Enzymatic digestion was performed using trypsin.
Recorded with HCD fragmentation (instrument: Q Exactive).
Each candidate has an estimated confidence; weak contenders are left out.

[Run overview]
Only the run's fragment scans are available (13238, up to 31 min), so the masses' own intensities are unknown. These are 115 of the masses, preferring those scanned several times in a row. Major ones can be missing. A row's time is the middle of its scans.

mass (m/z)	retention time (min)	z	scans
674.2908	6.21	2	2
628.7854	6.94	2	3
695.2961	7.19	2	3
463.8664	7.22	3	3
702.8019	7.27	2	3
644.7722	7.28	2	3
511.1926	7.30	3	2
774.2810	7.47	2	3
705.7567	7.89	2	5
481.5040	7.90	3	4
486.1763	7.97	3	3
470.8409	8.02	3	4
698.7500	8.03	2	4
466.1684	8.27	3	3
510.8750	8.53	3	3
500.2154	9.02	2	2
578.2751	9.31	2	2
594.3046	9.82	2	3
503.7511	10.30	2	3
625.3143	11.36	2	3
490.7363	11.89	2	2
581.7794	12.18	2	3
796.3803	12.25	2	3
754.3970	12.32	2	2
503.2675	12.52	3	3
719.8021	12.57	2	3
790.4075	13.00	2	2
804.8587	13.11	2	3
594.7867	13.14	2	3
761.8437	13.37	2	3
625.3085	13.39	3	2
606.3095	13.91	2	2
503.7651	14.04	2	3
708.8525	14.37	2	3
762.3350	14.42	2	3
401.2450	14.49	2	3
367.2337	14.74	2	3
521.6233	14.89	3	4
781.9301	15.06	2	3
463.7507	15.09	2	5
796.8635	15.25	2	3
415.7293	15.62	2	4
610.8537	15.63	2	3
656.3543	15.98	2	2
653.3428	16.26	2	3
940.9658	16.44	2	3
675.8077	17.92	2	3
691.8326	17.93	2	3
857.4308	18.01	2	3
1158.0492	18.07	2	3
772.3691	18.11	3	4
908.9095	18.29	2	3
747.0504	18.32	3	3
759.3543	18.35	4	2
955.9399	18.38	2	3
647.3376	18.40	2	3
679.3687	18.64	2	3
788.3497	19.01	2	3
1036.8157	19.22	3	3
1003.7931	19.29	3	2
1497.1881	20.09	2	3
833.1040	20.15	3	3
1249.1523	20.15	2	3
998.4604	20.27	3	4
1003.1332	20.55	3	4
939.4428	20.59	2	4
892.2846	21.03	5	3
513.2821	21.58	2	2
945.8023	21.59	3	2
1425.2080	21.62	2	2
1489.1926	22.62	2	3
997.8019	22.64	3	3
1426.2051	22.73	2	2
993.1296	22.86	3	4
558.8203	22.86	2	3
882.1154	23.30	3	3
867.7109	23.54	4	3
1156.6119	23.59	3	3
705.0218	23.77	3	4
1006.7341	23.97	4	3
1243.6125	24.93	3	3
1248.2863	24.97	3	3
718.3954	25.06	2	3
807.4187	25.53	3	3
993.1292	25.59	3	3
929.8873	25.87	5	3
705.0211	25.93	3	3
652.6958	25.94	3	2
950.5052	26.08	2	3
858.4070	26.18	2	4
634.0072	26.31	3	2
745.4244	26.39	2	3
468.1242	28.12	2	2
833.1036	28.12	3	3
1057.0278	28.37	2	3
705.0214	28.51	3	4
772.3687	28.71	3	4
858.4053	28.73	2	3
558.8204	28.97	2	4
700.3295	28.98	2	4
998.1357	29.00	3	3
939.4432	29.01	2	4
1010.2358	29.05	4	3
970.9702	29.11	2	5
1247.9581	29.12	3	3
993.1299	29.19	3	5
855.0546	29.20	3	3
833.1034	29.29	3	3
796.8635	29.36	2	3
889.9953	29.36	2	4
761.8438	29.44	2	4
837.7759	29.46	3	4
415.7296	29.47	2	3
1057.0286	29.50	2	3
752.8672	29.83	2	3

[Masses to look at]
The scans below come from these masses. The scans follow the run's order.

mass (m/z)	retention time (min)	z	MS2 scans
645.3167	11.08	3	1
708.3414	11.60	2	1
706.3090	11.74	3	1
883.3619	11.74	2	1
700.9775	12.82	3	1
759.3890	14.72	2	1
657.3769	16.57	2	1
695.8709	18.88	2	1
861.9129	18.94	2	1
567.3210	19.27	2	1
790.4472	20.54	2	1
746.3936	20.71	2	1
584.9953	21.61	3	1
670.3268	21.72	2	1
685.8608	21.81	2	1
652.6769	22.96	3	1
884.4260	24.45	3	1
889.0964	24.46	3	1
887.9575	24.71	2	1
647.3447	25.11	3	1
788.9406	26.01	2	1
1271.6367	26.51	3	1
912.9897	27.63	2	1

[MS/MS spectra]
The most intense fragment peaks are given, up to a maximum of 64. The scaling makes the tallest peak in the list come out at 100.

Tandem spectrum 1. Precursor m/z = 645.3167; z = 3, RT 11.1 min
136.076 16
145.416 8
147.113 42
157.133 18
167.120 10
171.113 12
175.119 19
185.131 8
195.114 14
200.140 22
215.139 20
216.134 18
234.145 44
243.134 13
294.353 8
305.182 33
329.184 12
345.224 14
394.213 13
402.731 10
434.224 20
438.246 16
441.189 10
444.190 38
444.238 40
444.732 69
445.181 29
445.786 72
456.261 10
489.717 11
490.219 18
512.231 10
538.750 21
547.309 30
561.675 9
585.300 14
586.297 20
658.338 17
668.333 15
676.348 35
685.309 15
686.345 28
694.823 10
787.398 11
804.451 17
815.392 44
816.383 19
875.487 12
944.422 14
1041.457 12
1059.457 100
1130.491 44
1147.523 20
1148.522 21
Peaks accounted for:
y1 147.113
y2 234.145
y3 305.182
y4 434.224
y5 547.309
y6 676.348
y7 804.451
y7++ 402.731
y8 875.487
y8++ 438.246
b2 185.131
b4 456.261
b5 585.300
b6 686.345
b7 815.392
b8 944.422
b9 1059.457
b10 1130.491
y2-H2O 216.134
y6-H2O 658.338
y7-NH3++ 394.213
b2-H2O 167.120
b6-H2O 668.333
b9-H2O 1041.457
b12-H2O++ 685.309
a2 157.133
a7 787.398
AK internal 200.140
EI-CO internal 215.139
EI internal 243.134
AKE internal 329.184
Top hit: ALRDETEEDAKEIEASK
Chance of being right: 99%

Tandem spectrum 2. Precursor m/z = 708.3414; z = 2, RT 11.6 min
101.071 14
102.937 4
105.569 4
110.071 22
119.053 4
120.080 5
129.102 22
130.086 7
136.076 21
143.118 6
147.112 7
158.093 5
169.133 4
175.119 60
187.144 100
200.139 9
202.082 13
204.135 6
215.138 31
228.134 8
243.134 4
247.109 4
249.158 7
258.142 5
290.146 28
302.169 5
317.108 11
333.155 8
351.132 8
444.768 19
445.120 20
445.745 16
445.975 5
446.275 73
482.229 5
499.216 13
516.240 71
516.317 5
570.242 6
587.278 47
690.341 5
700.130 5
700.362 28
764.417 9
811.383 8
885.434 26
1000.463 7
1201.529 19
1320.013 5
Peaks accounted for:
y1 175.119
y2 290.146
y4 516.240
y5 587.278
y6 700.362
y8 885.434
y9 1000.463
y11 1201.529
b2 215.138
b3 302.169
y1-NH3 158.093
y4-NH3 499.216
b6-H2O 570.242
b8-H2O 811.383
a2 187.144
SN internal 202.082
SND internal 317.108
imm. Q 101.071
Top hit: TLSNDGQLAPEDR
Chance of being right: 99%

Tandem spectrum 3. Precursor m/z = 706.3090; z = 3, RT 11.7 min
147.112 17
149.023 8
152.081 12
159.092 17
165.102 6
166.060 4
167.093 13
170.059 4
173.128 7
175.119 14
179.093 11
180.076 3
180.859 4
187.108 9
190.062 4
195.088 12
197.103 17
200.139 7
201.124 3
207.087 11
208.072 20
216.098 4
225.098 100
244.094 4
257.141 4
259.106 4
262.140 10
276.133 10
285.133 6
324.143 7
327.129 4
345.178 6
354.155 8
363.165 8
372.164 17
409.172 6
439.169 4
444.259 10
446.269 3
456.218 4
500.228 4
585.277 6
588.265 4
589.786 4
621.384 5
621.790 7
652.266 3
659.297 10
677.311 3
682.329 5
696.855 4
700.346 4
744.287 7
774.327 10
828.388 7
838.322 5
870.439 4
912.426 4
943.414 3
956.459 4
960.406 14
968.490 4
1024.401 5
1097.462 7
Peaks accounted for:
y1 147.112
y2 262.140
y3 409.172
y5 652.266
y7 838.322
y8 1024.401
b2 225.098
b3 372.164
b4 500.228
b6 700.346
b7 828.388
b8 956.459
y3-CH4SO 345.178
y5-CH4SO 588.265
y6-CH4SO 659.297
y7-CH4SO 774.327
y8-CH4SO 960.406
y9-CH4SO 1097.462
b2-H2O 207.087
b3-H2O 354.155
b6-H2O 682.329
a2 197.103
SL-CO internal 173.128
SL internal 201.124
QS internal 216.098
NE internal 244.094
HF-CO internal 257.141
FQ internal 276.133
HF internal 285.133
HW internal 324.143
FQS internal 363.165
HWD internal 439.169
imm. W 159.092
Top hit: SHFQSLQQHWDANEM[+15.9949]DK
Chance of being right: 99%

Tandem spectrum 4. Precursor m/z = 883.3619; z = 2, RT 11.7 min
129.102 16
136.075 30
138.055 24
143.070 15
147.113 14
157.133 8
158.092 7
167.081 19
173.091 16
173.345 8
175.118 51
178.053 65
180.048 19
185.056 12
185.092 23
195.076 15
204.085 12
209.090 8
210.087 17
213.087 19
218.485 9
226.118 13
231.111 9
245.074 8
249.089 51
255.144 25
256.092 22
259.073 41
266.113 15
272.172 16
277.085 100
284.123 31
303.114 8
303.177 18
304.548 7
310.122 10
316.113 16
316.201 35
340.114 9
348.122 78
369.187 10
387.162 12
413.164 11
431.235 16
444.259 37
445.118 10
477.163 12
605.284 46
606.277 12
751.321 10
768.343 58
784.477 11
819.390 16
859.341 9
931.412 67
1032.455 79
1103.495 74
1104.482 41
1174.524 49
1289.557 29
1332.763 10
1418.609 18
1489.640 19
Peaks accounted for:
y1 175.118
y2 303.177
y3 431.235
y4 605.284
y5 768.343
y6 931.412
y7 1032.455
y8 1103.495
y9 1174.524
y10 1289.557
y11 1418.609
y12 1489.640
b2 277.085
b3 348.122
b4 477.163
y1-NH3 158.092
y5-NH3 751.321
b2-CH4SO 213.087
b2-H2O 259.073
b3-CH4SO 284.123
b4-CH4SO 413.164
a2 249.089
AT internal 173.091
C[+71.0371]Q internal 303.114
AED internal 316.113
imm. Y 136.075
Top hit: M[+15.9949]EAEDAATYYC[+71.0371]QQR
Chance of being right: 90%

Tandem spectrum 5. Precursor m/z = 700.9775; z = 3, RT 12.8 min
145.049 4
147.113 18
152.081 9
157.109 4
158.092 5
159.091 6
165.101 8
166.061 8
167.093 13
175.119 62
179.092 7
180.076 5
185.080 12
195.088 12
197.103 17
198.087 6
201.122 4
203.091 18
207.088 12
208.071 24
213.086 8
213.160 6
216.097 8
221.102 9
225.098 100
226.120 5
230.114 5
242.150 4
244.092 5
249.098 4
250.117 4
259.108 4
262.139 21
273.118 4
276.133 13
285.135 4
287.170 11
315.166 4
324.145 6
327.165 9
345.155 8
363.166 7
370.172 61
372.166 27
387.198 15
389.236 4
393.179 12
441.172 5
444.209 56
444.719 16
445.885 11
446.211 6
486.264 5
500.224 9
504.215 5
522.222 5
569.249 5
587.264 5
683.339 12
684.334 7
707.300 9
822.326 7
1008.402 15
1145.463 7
Relative to scan 3, this peptide measures about 15.99 Da lighter. The peaks in common include scan 3's b2, b3, b4, y1 and y2. Shifted by that mass: scan 3's y3 to 393.179, y7 to 822.326, y8 to 1008.402.
Peaks accounted for:
y1 147.113
y2 262.139
y3 393.179
y4 522.222
y6 707.300
y7 822.326
y8 1008.402
y9 1145.463
b2 225.098
b3 372.166
b4 500.224
y4-H2O 504.215
b2-H2O 207.088
b5-H2O 569.249
a2 197.103
FQS-H2O internal 345.155
FQS internal 363.166
imm. W 159.091
Top hit: SHFQSLQQHWDANEMDK
Chance of being right: 99%

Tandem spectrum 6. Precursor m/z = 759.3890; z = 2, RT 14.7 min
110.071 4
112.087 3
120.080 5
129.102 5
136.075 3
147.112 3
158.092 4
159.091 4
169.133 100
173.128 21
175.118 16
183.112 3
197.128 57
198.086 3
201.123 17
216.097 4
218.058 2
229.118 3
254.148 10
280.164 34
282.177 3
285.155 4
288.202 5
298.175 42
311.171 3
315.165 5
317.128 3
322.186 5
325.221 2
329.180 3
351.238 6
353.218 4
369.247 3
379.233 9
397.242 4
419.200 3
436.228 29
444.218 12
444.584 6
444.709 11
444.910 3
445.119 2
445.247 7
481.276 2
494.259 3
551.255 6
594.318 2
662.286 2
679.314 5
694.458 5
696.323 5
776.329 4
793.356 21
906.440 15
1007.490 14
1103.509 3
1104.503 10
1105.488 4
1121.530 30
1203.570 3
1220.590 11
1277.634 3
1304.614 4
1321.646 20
Peaks accounted for:
y1 175.118
y2 322.186
y3 436.228
y4 551.255
y5 679.314
y6 793.356
y7 906.440
y8 1007.490
y9 1121.530
y10 1220.590
y11 1321.646
b2 197.128
b3 298.175
b4 397.242
y1-NH3 158.092
y3-NH3 419.200
y5-NH3 662.286
y6-NH3 776.329
y9-H2O 1103.509
y9-NH3 1104.503
y10-NH3 1203.570
y11-NH3 1304.614
b3-H2O 280.164
b4-H2O 379.233
b5-NH3 494.259
b6-H2O 594.318
a2 169.133
a4 369.247
VT-CO internal 173.128
VT-H2O internal 183.112
NT-H2O internal 198.086
VT internal 201.123
NT internal 216.097
NTL-H2O internal 311.171
TVN internal 315.165
NTL internal 329.180
imm. R-NH3 112.087
imm. F 120.080
Top hit: PVTVNTLNQDNFR
Chance of being right: 99%

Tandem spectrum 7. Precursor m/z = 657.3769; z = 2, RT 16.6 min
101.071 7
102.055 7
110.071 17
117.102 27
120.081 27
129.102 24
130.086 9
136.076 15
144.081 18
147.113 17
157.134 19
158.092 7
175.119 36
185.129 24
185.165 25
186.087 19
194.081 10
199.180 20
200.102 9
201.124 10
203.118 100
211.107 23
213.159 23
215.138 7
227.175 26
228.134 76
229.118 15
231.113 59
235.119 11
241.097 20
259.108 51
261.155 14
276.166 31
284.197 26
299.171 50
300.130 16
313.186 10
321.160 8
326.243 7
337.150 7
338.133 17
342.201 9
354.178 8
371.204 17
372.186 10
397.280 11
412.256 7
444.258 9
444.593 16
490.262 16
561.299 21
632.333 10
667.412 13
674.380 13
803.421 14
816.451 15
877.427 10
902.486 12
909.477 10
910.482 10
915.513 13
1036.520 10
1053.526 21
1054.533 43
Peaks accounted for:
y1 147.113
y2 261.155
y4 490.262
y5 561.299
y6 674.380
y7 803.421
y8 902.486
b2 228.134
b3 299.171
b4 412.256
y1-H2O 129.102
y1-NH3 130.086
y3-H2O 371.204
y3-NH3 372.186
b2-NH3 211.107
ALV internal 284.197
QAL internal 313.186
LVE internal 342.201
imm. Q 101.071
imm. E 102.055
Top hit: VQALVELATQNK
Chance of being right: 99%

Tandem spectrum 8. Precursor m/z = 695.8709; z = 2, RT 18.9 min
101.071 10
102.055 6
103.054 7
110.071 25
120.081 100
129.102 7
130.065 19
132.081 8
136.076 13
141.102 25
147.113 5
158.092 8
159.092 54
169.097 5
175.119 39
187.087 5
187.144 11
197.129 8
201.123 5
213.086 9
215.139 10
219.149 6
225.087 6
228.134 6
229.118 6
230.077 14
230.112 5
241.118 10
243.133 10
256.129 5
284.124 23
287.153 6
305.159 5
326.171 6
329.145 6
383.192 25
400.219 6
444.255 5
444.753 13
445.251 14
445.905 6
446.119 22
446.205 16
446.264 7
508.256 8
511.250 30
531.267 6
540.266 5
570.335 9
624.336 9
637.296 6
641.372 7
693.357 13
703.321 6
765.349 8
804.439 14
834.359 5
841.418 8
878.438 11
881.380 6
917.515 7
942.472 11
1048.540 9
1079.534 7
Peaks accounted for:
y1 175.119
y4 508.256
y5 637.296
y6 765.349
y7 878.438
y9 1048.540
b2 215.139
b4 400.219
y1-NH3 158.092
b2-H2O 197.129
b3-NH3 326.171
b4-NH3 383.192
a2 187.144
imm. Q 101.071
imm. E 102.055
imm. F 120.081
Top hit: ITQGLLQEFGER
Chance of being right: 99%

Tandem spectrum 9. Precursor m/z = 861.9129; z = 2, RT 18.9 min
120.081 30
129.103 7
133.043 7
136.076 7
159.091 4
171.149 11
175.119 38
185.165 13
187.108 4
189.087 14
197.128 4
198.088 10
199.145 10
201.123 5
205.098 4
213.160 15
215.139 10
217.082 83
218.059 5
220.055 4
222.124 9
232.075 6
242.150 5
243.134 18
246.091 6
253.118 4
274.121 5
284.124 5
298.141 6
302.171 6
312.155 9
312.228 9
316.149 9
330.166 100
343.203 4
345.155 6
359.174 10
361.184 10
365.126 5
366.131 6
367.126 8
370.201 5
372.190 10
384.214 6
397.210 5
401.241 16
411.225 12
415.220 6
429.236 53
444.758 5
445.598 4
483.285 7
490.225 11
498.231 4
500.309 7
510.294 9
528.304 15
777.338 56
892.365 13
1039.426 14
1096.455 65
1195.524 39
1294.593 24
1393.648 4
Peaks accounted for:
y1 175.119
y3 361.184
y4 490.225
y7 777.338
y8 892.365
y9 1039.426
y10 1096.455
y11 1195.524
y12 1294.593
b2 217.082
b3 330.166
b4 429.236
b5 528.304
b3-H2O 312.155
b4-H2O 411.225
b5-H2O 510.294
a2 189.087
a3 302.171
a4 401.241
a5 500.309
VV-CO internal 171.149
LV-CO internal 185.165
VV internal 199.145
GF internal 205.098
LV internal 213.160
EL-CO internal 215.139
EL internal 243.134
LVV internal 312.228
imm. F 120.081
Top hit: SELVVVGFDGTEEADR
Chance of being right: 99%

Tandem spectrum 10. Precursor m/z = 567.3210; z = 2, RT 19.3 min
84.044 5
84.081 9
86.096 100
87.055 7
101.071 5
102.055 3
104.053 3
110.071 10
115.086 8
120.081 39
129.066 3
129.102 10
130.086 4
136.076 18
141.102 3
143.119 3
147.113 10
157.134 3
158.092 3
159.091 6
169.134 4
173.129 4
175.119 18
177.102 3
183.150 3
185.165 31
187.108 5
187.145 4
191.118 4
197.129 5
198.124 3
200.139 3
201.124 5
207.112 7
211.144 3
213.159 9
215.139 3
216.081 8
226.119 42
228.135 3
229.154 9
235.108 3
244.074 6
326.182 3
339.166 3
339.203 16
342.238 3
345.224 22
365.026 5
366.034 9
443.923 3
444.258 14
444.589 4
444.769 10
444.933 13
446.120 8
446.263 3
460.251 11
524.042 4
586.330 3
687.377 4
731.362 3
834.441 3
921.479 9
Peaks accounted for:
y1 175.119
y3 345.224
y4 460.251
y6 687.377
y7 834.441
y8 921.479
b2 213.159
y1-NH3 158.092
a2 185.165
VS internal 187.108
NI-CO internal 200.139
SF-CO internal 207.112
NI internal 228.135
SF internal 235.108
imm. L/I 86.096
imm. N 87.055
imm. F 120.081
Top hit: IVSFNIN[+0.9840]GLR
Chance of being right: 98%

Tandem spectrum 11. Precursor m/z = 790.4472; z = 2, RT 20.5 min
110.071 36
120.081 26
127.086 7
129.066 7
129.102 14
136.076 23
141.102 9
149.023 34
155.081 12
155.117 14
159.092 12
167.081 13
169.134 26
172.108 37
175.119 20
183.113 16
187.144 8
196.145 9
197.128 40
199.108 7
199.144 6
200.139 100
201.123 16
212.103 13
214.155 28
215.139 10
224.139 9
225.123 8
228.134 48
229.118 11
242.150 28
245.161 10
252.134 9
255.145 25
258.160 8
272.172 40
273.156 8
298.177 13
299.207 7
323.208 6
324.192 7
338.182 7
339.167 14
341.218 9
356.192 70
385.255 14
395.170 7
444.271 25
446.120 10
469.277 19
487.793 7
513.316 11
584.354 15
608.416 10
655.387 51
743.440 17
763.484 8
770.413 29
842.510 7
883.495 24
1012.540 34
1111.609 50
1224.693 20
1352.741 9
Peaks accounted for:
y1 175.119
y2 272.172
y3 385.255
y4 513.316
y5 584.354
y6 655.387
y7 770.413
y8 883.495
y9 1012.540
y10 1111.609
y11 1224.693
y12 1352.741
b2 228.134
b3 356.192
b4 469.277
y2-NH3 255.145
b3-H2O 338.182
b3-NH3 339.167
a2 200.139
VE-CO internal 201.123
IQ-CO internal 214.155
VE internal 229.118
IQ internal 242.150
QIV internal 341.218
Top hit: NIQIVELDAAQLPR
Chance of being right: 99%

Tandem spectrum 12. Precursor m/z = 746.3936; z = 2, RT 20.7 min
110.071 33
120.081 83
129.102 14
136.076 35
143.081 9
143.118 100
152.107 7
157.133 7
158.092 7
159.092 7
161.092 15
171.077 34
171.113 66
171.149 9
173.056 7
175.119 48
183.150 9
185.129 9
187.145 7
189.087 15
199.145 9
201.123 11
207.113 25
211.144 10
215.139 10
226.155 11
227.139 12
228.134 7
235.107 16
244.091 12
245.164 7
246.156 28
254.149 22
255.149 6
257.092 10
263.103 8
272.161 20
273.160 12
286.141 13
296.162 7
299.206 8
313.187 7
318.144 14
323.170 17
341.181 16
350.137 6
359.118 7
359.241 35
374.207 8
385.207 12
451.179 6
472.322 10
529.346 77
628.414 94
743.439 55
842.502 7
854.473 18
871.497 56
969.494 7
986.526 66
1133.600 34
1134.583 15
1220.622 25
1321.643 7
Peaks accounted for:
y1 175.119
y2 246.156
y3 359.241
y4 472.322
y5 529.346
y6 628.414
y7 743.439
y8 871.497
y9 986.526
y10 1133.600
y11 1220.622
b2 171.113
b3 272.161
y1-NH3 158.092
y8-NH3 854.473
y9-NH3 969.494
b3-H2O 254.149
b4-H2O 341.181
a2 143.118
LA-CO internal 157.133
TS-CO internal 161.092
TS-H2O internal 171.077
LA internal 185.129
LT-CO internal 187.145
TS internal 189.087
SF-CO internal 207.113
LT internal 215.139
SF internal 235.107
DQ internal 244.091
FD internal 263.103
SFD internal 350.137
DQD internal 359.118
DVGL internal 385.207
TSFD internal 451.179
imm. F 120.081
Top hit: GLTSFDQDVGLLAR
Chance of being right: 99%

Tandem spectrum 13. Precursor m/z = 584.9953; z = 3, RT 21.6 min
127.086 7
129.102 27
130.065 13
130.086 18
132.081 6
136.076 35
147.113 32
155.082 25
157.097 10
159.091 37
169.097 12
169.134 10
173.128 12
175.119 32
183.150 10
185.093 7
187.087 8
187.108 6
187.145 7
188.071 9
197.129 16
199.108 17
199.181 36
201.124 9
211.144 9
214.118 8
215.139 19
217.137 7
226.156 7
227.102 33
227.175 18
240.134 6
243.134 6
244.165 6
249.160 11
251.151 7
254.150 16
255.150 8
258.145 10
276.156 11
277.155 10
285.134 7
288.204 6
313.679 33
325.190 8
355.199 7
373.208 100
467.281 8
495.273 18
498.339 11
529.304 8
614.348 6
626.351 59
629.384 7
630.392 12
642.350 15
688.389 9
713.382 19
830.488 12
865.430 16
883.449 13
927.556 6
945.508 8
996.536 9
Peaks accounted for:
y1 147.113
y2 276.156
y3 373.208
y3++ 187.108
y5 529.304
y6 626.351
y6++ 313.679
b4 495.273
b5 642.350
b6 713.382
y1-H2O 129.102
y1-NH3 130.086
y2-H2O 258.145
y3-H2O 355.199
b8-H2O 883.449
b9-H2O 996.536
a2 217.137
a4 467.281
a5 614.348
PGV internal 254.150
Top hit: MLIHFASTLLPGVPEK
Chance of being right: 99%

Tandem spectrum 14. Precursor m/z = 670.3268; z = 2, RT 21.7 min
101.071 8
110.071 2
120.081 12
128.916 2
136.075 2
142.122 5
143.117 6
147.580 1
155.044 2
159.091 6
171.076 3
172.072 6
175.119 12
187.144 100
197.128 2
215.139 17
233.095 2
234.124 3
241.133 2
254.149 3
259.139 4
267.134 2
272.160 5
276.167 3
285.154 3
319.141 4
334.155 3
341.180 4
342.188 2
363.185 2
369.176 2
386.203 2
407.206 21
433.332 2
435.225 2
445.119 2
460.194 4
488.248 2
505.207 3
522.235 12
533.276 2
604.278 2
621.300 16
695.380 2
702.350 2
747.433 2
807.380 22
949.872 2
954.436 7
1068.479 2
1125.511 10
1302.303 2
Peaks accounted for:
y1 175.119
y2 276.167
y3 407.206
y4 522.235
y5 621.300
y6 807.380
y8 1068.479
y9 1125.511
b2 215.139
b3 272.160
b4 386.203
b5 533.276
y2-NH3 259.139
y4-NH3 505.207
y5-NH3 604.278
b2-H2O 197.128
b3-H2O 254.149
b4-NH3 369.176
a2 187.144
GN internal 172.072
MT internal 233.095
LGN internal 285.154
GNF internal 319.141
FW internal 334.155
imm. F 120.081
imm. W 159.091
Top hit: TLGNFWVDMTR
Chance of being right: 99%

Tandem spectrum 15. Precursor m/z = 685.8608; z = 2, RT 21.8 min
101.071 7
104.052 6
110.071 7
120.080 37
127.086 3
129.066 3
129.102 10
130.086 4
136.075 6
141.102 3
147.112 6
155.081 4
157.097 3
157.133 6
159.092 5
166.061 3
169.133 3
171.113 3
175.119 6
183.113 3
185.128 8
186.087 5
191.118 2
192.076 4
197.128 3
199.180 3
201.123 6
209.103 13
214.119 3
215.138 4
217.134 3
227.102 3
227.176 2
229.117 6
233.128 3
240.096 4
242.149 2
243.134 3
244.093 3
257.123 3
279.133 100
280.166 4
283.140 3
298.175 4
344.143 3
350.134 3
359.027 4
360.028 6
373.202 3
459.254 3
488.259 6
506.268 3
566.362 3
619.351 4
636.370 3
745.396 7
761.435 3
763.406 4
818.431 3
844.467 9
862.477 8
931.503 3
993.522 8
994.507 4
Peaks accounted for:
y2 279.133
b2 209.103
b5 506.268
b6 619.351
b8 763.406
b9 862.477
b10 993.522
b5-H2O 488.259
b8-H2O 745.396
b8-H2O++ 373.202
b9-H2O 844.467
VP-CO internal 169.133
LG internal 171.113
SI-H2O internal 183.113
VP internal 197.128
IL-CO internal 199.180
SI internal 201.123
IL internal 227.176
PSI-H2O internal 280.166
PSI internal 298.175
imm. M 104.052
imm. H 110.071
imm. Y 136.075
Top hit: AHPSILGSVMVPY
Chance of being right: 99%

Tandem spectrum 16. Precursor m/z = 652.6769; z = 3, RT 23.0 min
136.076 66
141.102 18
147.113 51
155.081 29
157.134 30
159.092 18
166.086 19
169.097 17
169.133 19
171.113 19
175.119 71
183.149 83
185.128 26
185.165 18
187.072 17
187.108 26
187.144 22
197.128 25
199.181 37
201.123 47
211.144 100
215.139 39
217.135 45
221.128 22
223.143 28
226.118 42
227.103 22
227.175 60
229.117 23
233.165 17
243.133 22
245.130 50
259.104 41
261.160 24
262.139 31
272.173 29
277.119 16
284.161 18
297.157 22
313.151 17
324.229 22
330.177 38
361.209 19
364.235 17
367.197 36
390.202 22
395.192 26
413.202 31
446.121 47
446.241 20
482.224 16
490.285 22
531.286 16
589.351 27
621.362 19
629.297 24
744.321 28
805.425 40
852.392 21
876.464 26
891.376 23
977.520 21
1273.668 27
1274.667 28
Peaks accounted for:
y1 147.113
y2 262.139
y3 361.209
y5 621.362
b2 227.175
b3 364.235
b7 852.392
a2 199.181
Top hit: LLHPM[+15.9949]DEVAAIEFLVDK
Chance of being right: 90%

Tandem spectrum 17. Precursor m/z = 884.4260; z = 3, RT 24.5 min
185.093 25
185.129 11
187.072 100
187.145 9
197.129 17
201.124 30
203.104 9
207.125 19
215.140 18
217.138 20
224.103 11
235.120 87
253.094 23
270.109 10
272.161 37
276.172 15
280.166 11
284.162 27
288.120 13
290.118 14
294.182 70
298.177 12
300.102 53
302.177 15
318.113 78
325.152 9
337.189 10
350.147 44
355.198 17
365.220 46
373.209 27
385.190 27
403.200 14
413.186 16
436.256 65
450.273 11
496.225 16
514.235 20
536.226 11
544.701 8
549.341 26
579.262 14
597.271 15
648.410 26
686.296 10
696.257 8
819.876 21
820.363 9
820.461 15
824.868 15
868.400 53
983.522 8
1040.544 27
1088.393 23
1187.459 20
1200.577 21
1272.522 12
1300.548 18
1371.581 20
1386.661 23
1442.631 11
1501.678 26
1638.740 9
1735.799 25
Peaks accounted for:
y2 294.182
y3 365.220
y4 436.256
y5 549.341
y6 648.410
y8 820.461
y9 983.522
y10 1040.544
y11 1200.577
y12 1386.661
y13 1501.678
y14 1638.740
y14++ 819.876
y15 1735.799
y15++ 868.400
b2 187.072
b3 318.113
y2-H2O 276.172
b3-H2O 300.102
b4-H2O 413.186
b5-H2O 514.235
a3 290.118
TT-H2O internal 185.093
AL internal 185.129
LT-CO internal 187.145
LT-H2O internal 197.129
TV internal 201.124
TT internal 203.104
PH-CO internal 207.125
LT internal 215.140
PH internal 235.120
HD internal 253.094
TVA internal 272.161
PHD internal 350.147
TTVA internal 373.209
GMLT internal 403.200
PHDW internal 536.226
PHDWC[+57.0215] internal 696.257
Top hit: EGMLTTVALPHDWC[+57.0215]GYGDVIAAFK
Chance of being right: 99%

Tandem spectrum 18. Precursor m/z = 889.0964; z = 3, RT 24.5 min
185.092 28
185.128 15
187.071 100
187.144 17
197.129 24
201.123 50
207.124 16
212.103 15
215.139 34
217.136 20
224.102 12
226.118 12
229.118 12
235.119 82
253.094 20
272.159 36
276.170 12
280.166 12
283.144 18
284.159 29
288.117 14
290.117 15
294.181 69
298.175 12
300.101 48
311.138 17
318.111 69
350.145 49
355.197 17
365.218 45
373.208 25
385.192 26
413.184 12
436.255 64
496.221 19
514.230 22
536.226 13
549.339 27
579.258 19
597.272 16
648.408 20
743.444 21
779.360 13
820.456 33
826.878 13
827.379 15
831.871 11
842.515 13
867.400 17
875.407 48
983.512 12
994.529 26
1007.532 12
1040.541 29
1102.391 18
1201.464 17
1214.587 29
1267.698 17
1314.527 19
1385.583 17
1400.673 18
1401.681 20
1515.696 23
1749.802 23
Compared with scan 17, this peptide measures about 14.01 Da heavier. Recurring here: that scan's y2, y3, y4, y5, y6, y8, y9 and y10. Shifted by that mass, divided by the ion's charge: that scan's y11 to 1214.587, y12 to 1400.673, y13 to 1515.696, y14++ to 826.878, y15 to 1749.802.
Peaks accounted for:
y2 294.181
y3 365.218
y4 436.255
y5 549.339
y6 648.408
y8 820.456
y9 983.512
y10 1040.541
y11 1214.587
y12 1400.673
y13 1515.696
y14++ 826.878
y15 1749.802
y15++ 875.407
b2 187.071
b3 318.111
y2-H2O 276.170
b3-H2O 300.101
b4-H2O 413.184
b5-H2O 514.230
a3 290.117
AL internal 185.128
LT-CO internal 187.144
LT-H2O internal 197.129
TV internal 201.123
PH-CO internal 207.124
LT internal 215.139
PH internal 235.119
HD internal 253.094
TVA internal 272.159
PHD internal 350.145
TTVA internal 373.208
PHDW internal 536.226
y14++ M+1 827.379
y12 M+1 1401.681
Top hit: EGMLTTVALPHDWC[+71.0371]GYGDVIAAFK
Chance of being right: 90%

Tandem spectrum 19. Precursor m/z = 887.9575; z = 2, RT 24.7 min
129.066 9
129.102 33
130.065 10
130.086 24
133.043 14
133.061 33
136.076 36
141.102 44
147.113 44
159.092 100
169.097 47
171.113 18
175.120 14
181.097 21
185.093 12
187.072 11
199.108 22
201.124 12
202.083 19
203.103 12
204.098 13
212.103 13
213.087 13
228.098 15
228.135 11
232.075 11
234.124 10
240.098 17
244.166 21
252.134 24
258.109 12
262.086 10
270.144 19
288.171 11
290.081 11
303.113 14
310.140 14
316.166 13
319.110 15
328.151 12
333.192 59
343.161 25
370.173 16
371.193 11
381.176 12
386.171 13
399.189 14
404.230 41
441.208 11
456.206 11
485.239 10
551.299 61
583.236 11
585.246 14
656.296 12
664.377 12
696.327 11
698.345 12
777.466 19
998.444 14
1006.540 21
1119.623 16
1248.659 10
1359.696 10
Peaks accounted for:
y1 147.113
y2 333.192
y3 404.230
y4 551.299
y5 664.377
y6 777.466
y8 1006.540
y9 1119.623
y10 1248.659
b2 169.097
b3 270.144
b4 399.189
b6 656.296
b9 998.444
y1-H2O 129.102
y1-NH3 130.086
y2-NH3 316.166
y11-NH3 1359.696
b3-H2O 252.134
b4-H2O 381.176
a2 141.102
a4 371.193
PT-CO internal 171.113
PT-H2O internal 181.097
PT internal 199.108
IN internal 228.135
EQ-H2O internal 240.098
EQ internal 258.109
PTE-H2O internal 310.140
PTE internal 328.151
IND internal 343.161
PTEQ internal 456.206
QEIN internal 485.239
imm. W 159.092
Top hit: APTEQEINDLIFAWK
Chance of being right: 99%

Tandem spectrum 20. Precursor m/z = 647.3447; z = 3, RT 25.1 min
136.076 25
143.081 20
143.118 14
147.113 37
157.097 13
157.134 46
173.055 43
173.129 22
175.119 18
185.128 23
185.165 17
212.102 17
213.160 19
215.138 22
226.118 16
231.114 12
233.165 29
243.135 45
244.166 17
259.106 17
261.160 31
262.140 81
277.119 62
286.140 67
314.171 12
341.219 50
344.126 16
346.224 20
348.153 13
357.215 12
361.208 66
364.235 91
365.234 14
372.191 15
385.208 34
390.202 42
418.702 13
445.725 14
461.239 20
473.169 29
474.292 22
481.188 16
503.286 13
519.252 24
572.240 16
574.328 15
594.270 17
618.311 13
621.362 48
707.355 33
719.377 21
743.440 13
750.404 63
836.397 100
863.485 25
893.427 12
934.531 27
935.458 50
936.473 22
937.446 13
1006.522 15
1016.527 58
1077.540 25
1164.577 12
Relative to scan 16, this peptide measures about 16.00 Da lighter. Recurring here: scan 16's b3, y1, y2, y3 and y5. Moved by the same mass: scan 16's b7 to 836.397.
Peaks accounted for:
y1 147.113
y2 262.140
y3 361.208
y4 474.292
y5 621.362
y6 750.404
y7 863.485
y8 934.531
y9++ 503.286
b3 364.235
b6 707.355
b7 836.397
b7++ 418.702
b8 935.458
b10 1077.540
b3-H2O 346.224
AA internal 143.081
AI-CO internal 157.134
AI internal 185.128
LV-CO internal 185.165
LV internal 213.160
IE-CO internal 215.138
FL-CO internal 233.165
IE internal 243.135
EF-H2O internal 259.106
FL internal 261.160
EF internal 277.119
AIE internal 314.171
PMD internal 344.126
IEF-H2O internal 372.191
AAIE internal 385.208
IEF internal 390.202
AIEF internal 461.239
PMDE internal 473.169
HPMD internal 481.188
PMDEV internal 572.240
Top hit: LLHPMDEVAAIEFLVDK
Chance of being right: 99%

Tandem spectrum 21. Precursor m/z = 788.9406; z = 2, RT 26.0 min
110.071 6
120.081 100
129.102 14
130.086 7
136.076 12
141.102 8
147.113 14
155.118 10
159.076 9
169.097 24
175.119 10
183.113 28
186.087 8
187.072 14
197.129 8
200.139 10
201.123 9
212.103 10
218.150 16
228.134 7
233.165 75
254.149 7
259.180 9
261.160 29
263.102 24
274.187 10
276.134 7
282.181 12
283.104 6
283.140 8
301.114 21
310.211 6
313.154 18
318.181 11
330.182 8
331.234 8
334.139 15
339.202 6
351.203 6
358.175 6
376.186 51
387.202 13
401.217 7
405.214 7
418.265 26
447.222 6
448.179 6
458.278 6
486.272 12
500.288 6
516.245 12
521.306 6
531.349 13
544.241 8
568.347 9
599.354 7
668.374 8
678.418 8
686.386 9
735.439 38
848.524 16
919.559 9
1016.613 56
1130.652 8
Peaks accounted for:
y1 147.113
y2 218.150
y3 331.234
y4 418.265
y5 531.349
y6 678.418
y7 735.439
y8 848.524
y9 919.559
y10 1016.613
y11 1130.652
b2 261.160
b3 376.186
b4 447.222
y1-H2O 129.102
y1-NH3 130.086
y2-H2O 200.139
y2-NH3 201.123
b3-H2O 358.175
b5-NH3 544.241
a2 233.165
PA-CO internal 141.102
DA-CO internal 159.076
PA internal 169.097
AN internal 186.087
DA internal 187.072
NP internal 212.103
FD internal 263.102
PAI internal 282.181
ANP internal 283.140
DAN internal 301.114
IGF internal 318.181
FDA internal 334.139
PAIG internal 339.202
GFLS internal 405.214
FDAN internal 448.179
PAIGF internal 486.272
PAIGFL internal 599.354
imm. F 120.081
Top hit: LFDANPAIGFLSLAK
Chance of being right: 99%

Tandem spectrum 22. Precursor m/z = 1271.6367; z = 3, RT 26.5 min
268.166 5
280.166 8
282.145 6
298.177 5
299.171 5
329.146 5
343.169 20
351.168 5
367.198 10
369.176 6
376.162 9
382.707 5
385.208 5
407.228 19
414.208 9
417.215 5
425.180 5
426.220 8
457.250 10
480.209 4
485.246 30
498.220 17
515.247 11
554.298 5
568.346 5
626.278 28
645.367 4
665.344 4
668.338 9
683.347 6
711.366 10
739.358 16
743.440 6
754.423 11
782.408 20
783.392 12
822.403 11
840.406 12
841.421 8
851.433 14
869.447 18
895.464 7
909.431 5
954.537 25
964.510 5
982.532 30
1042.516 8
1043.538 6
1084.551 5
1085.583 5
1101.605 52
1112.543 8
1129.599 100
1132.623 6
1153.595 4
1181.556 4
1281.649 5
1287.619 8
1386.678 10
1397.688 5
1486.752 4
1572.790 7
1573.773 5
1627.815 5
Peaks accounted for: -
Top hit: unknown

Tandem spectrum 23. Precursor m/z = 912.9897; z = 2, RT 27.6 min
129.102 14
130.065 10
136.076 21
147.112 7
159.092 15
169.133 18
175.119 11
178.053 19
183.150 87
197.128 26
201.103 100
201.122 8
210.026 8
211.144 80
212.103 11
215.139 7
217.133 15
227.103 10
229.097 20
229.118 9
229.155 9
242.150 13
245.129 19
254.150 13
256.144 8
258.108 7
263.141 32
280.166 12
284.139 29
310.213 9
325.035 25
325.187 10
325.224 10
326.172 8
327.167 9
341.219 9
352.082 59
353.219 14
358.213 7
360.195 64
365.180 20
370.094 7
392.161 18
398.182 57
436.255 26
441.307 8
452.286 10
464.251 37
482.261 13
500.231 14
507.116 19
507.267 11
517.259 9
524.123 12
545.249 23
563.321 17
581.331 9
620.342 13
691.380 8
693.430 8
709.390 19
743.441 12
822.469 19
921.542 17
Peaks accounted for:
y2 263.141
y3 360.195
y4 507.267
b2 227.103
b3 326.172
b5 482.261
b6 581.331
b8 709.390
b9 822.469
b10 921.542
b4-H2O 365.180
b5-H2O 464.251
b6-H2O 563.321
b7-H2O 620.342
b8-H2O 691.380
GAI internal 242.150
PVG internal 254.150
IVP internal 310.213
VGAI internal 341.219
PVGV internal 353.219
FPL internal 358.213
PWN internal 398.182
PVGVV internal 452.286
PWNF internal 545.249
imm. W 159.092
Top hit: EPVGVVGAIVPWNFPLM
Chance of being right: 99%

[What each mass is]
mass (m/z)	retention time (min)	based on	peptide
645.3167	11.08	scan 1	ALRDETEEDAKEIEASK
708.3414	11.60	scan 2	TLSNDGQLAPEDR
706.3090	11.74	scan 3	SHFQSLQQHWDANEM[+15.9949]DK
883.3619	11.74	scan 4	M[+15.9949]EAEDAATYYC[+71.0371]QQR
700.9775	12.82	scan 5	SHFQSLQQHWDANEMDK
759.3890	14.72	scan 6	PVTVNTLNQDNFR
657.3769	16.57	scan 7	VQALVELATQNK
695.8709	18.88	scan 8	ITQGLLQEFGER
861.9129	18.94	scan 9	SELVVVGFDGTEEADR
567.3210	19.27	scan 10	IVSFNIN[+0.9840]GLR
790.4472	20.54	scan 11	NIQIVELDAAQLPR
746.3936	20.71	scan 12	GLTSFDQDVGLLAR
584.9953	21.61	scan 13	MLIHFASTLLPGVPEK
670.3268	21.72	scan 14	TLGNFWVDMTR
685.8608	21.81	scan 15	AHPSILGSVMVPY
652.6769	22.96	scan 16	LLHPM[+15.9949]DEVAAIEFLVDK
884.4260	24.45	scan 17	EGMLTTVALPHDWC[+57.0215]GYGDVIAAFK
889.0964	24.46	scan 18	EGMLTTVALPHDWC[+71.0371]GYGDVIAAFK
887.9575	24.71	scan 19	APTEQEINDLIFAWK
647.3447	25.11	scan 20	LLHPMDEVAAIEFLVDK
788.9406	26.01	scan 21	LFDANPAIGFLSLAK
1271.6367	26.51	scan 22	no label
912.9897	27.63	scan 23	EPVGVVGAIVPWNFPLM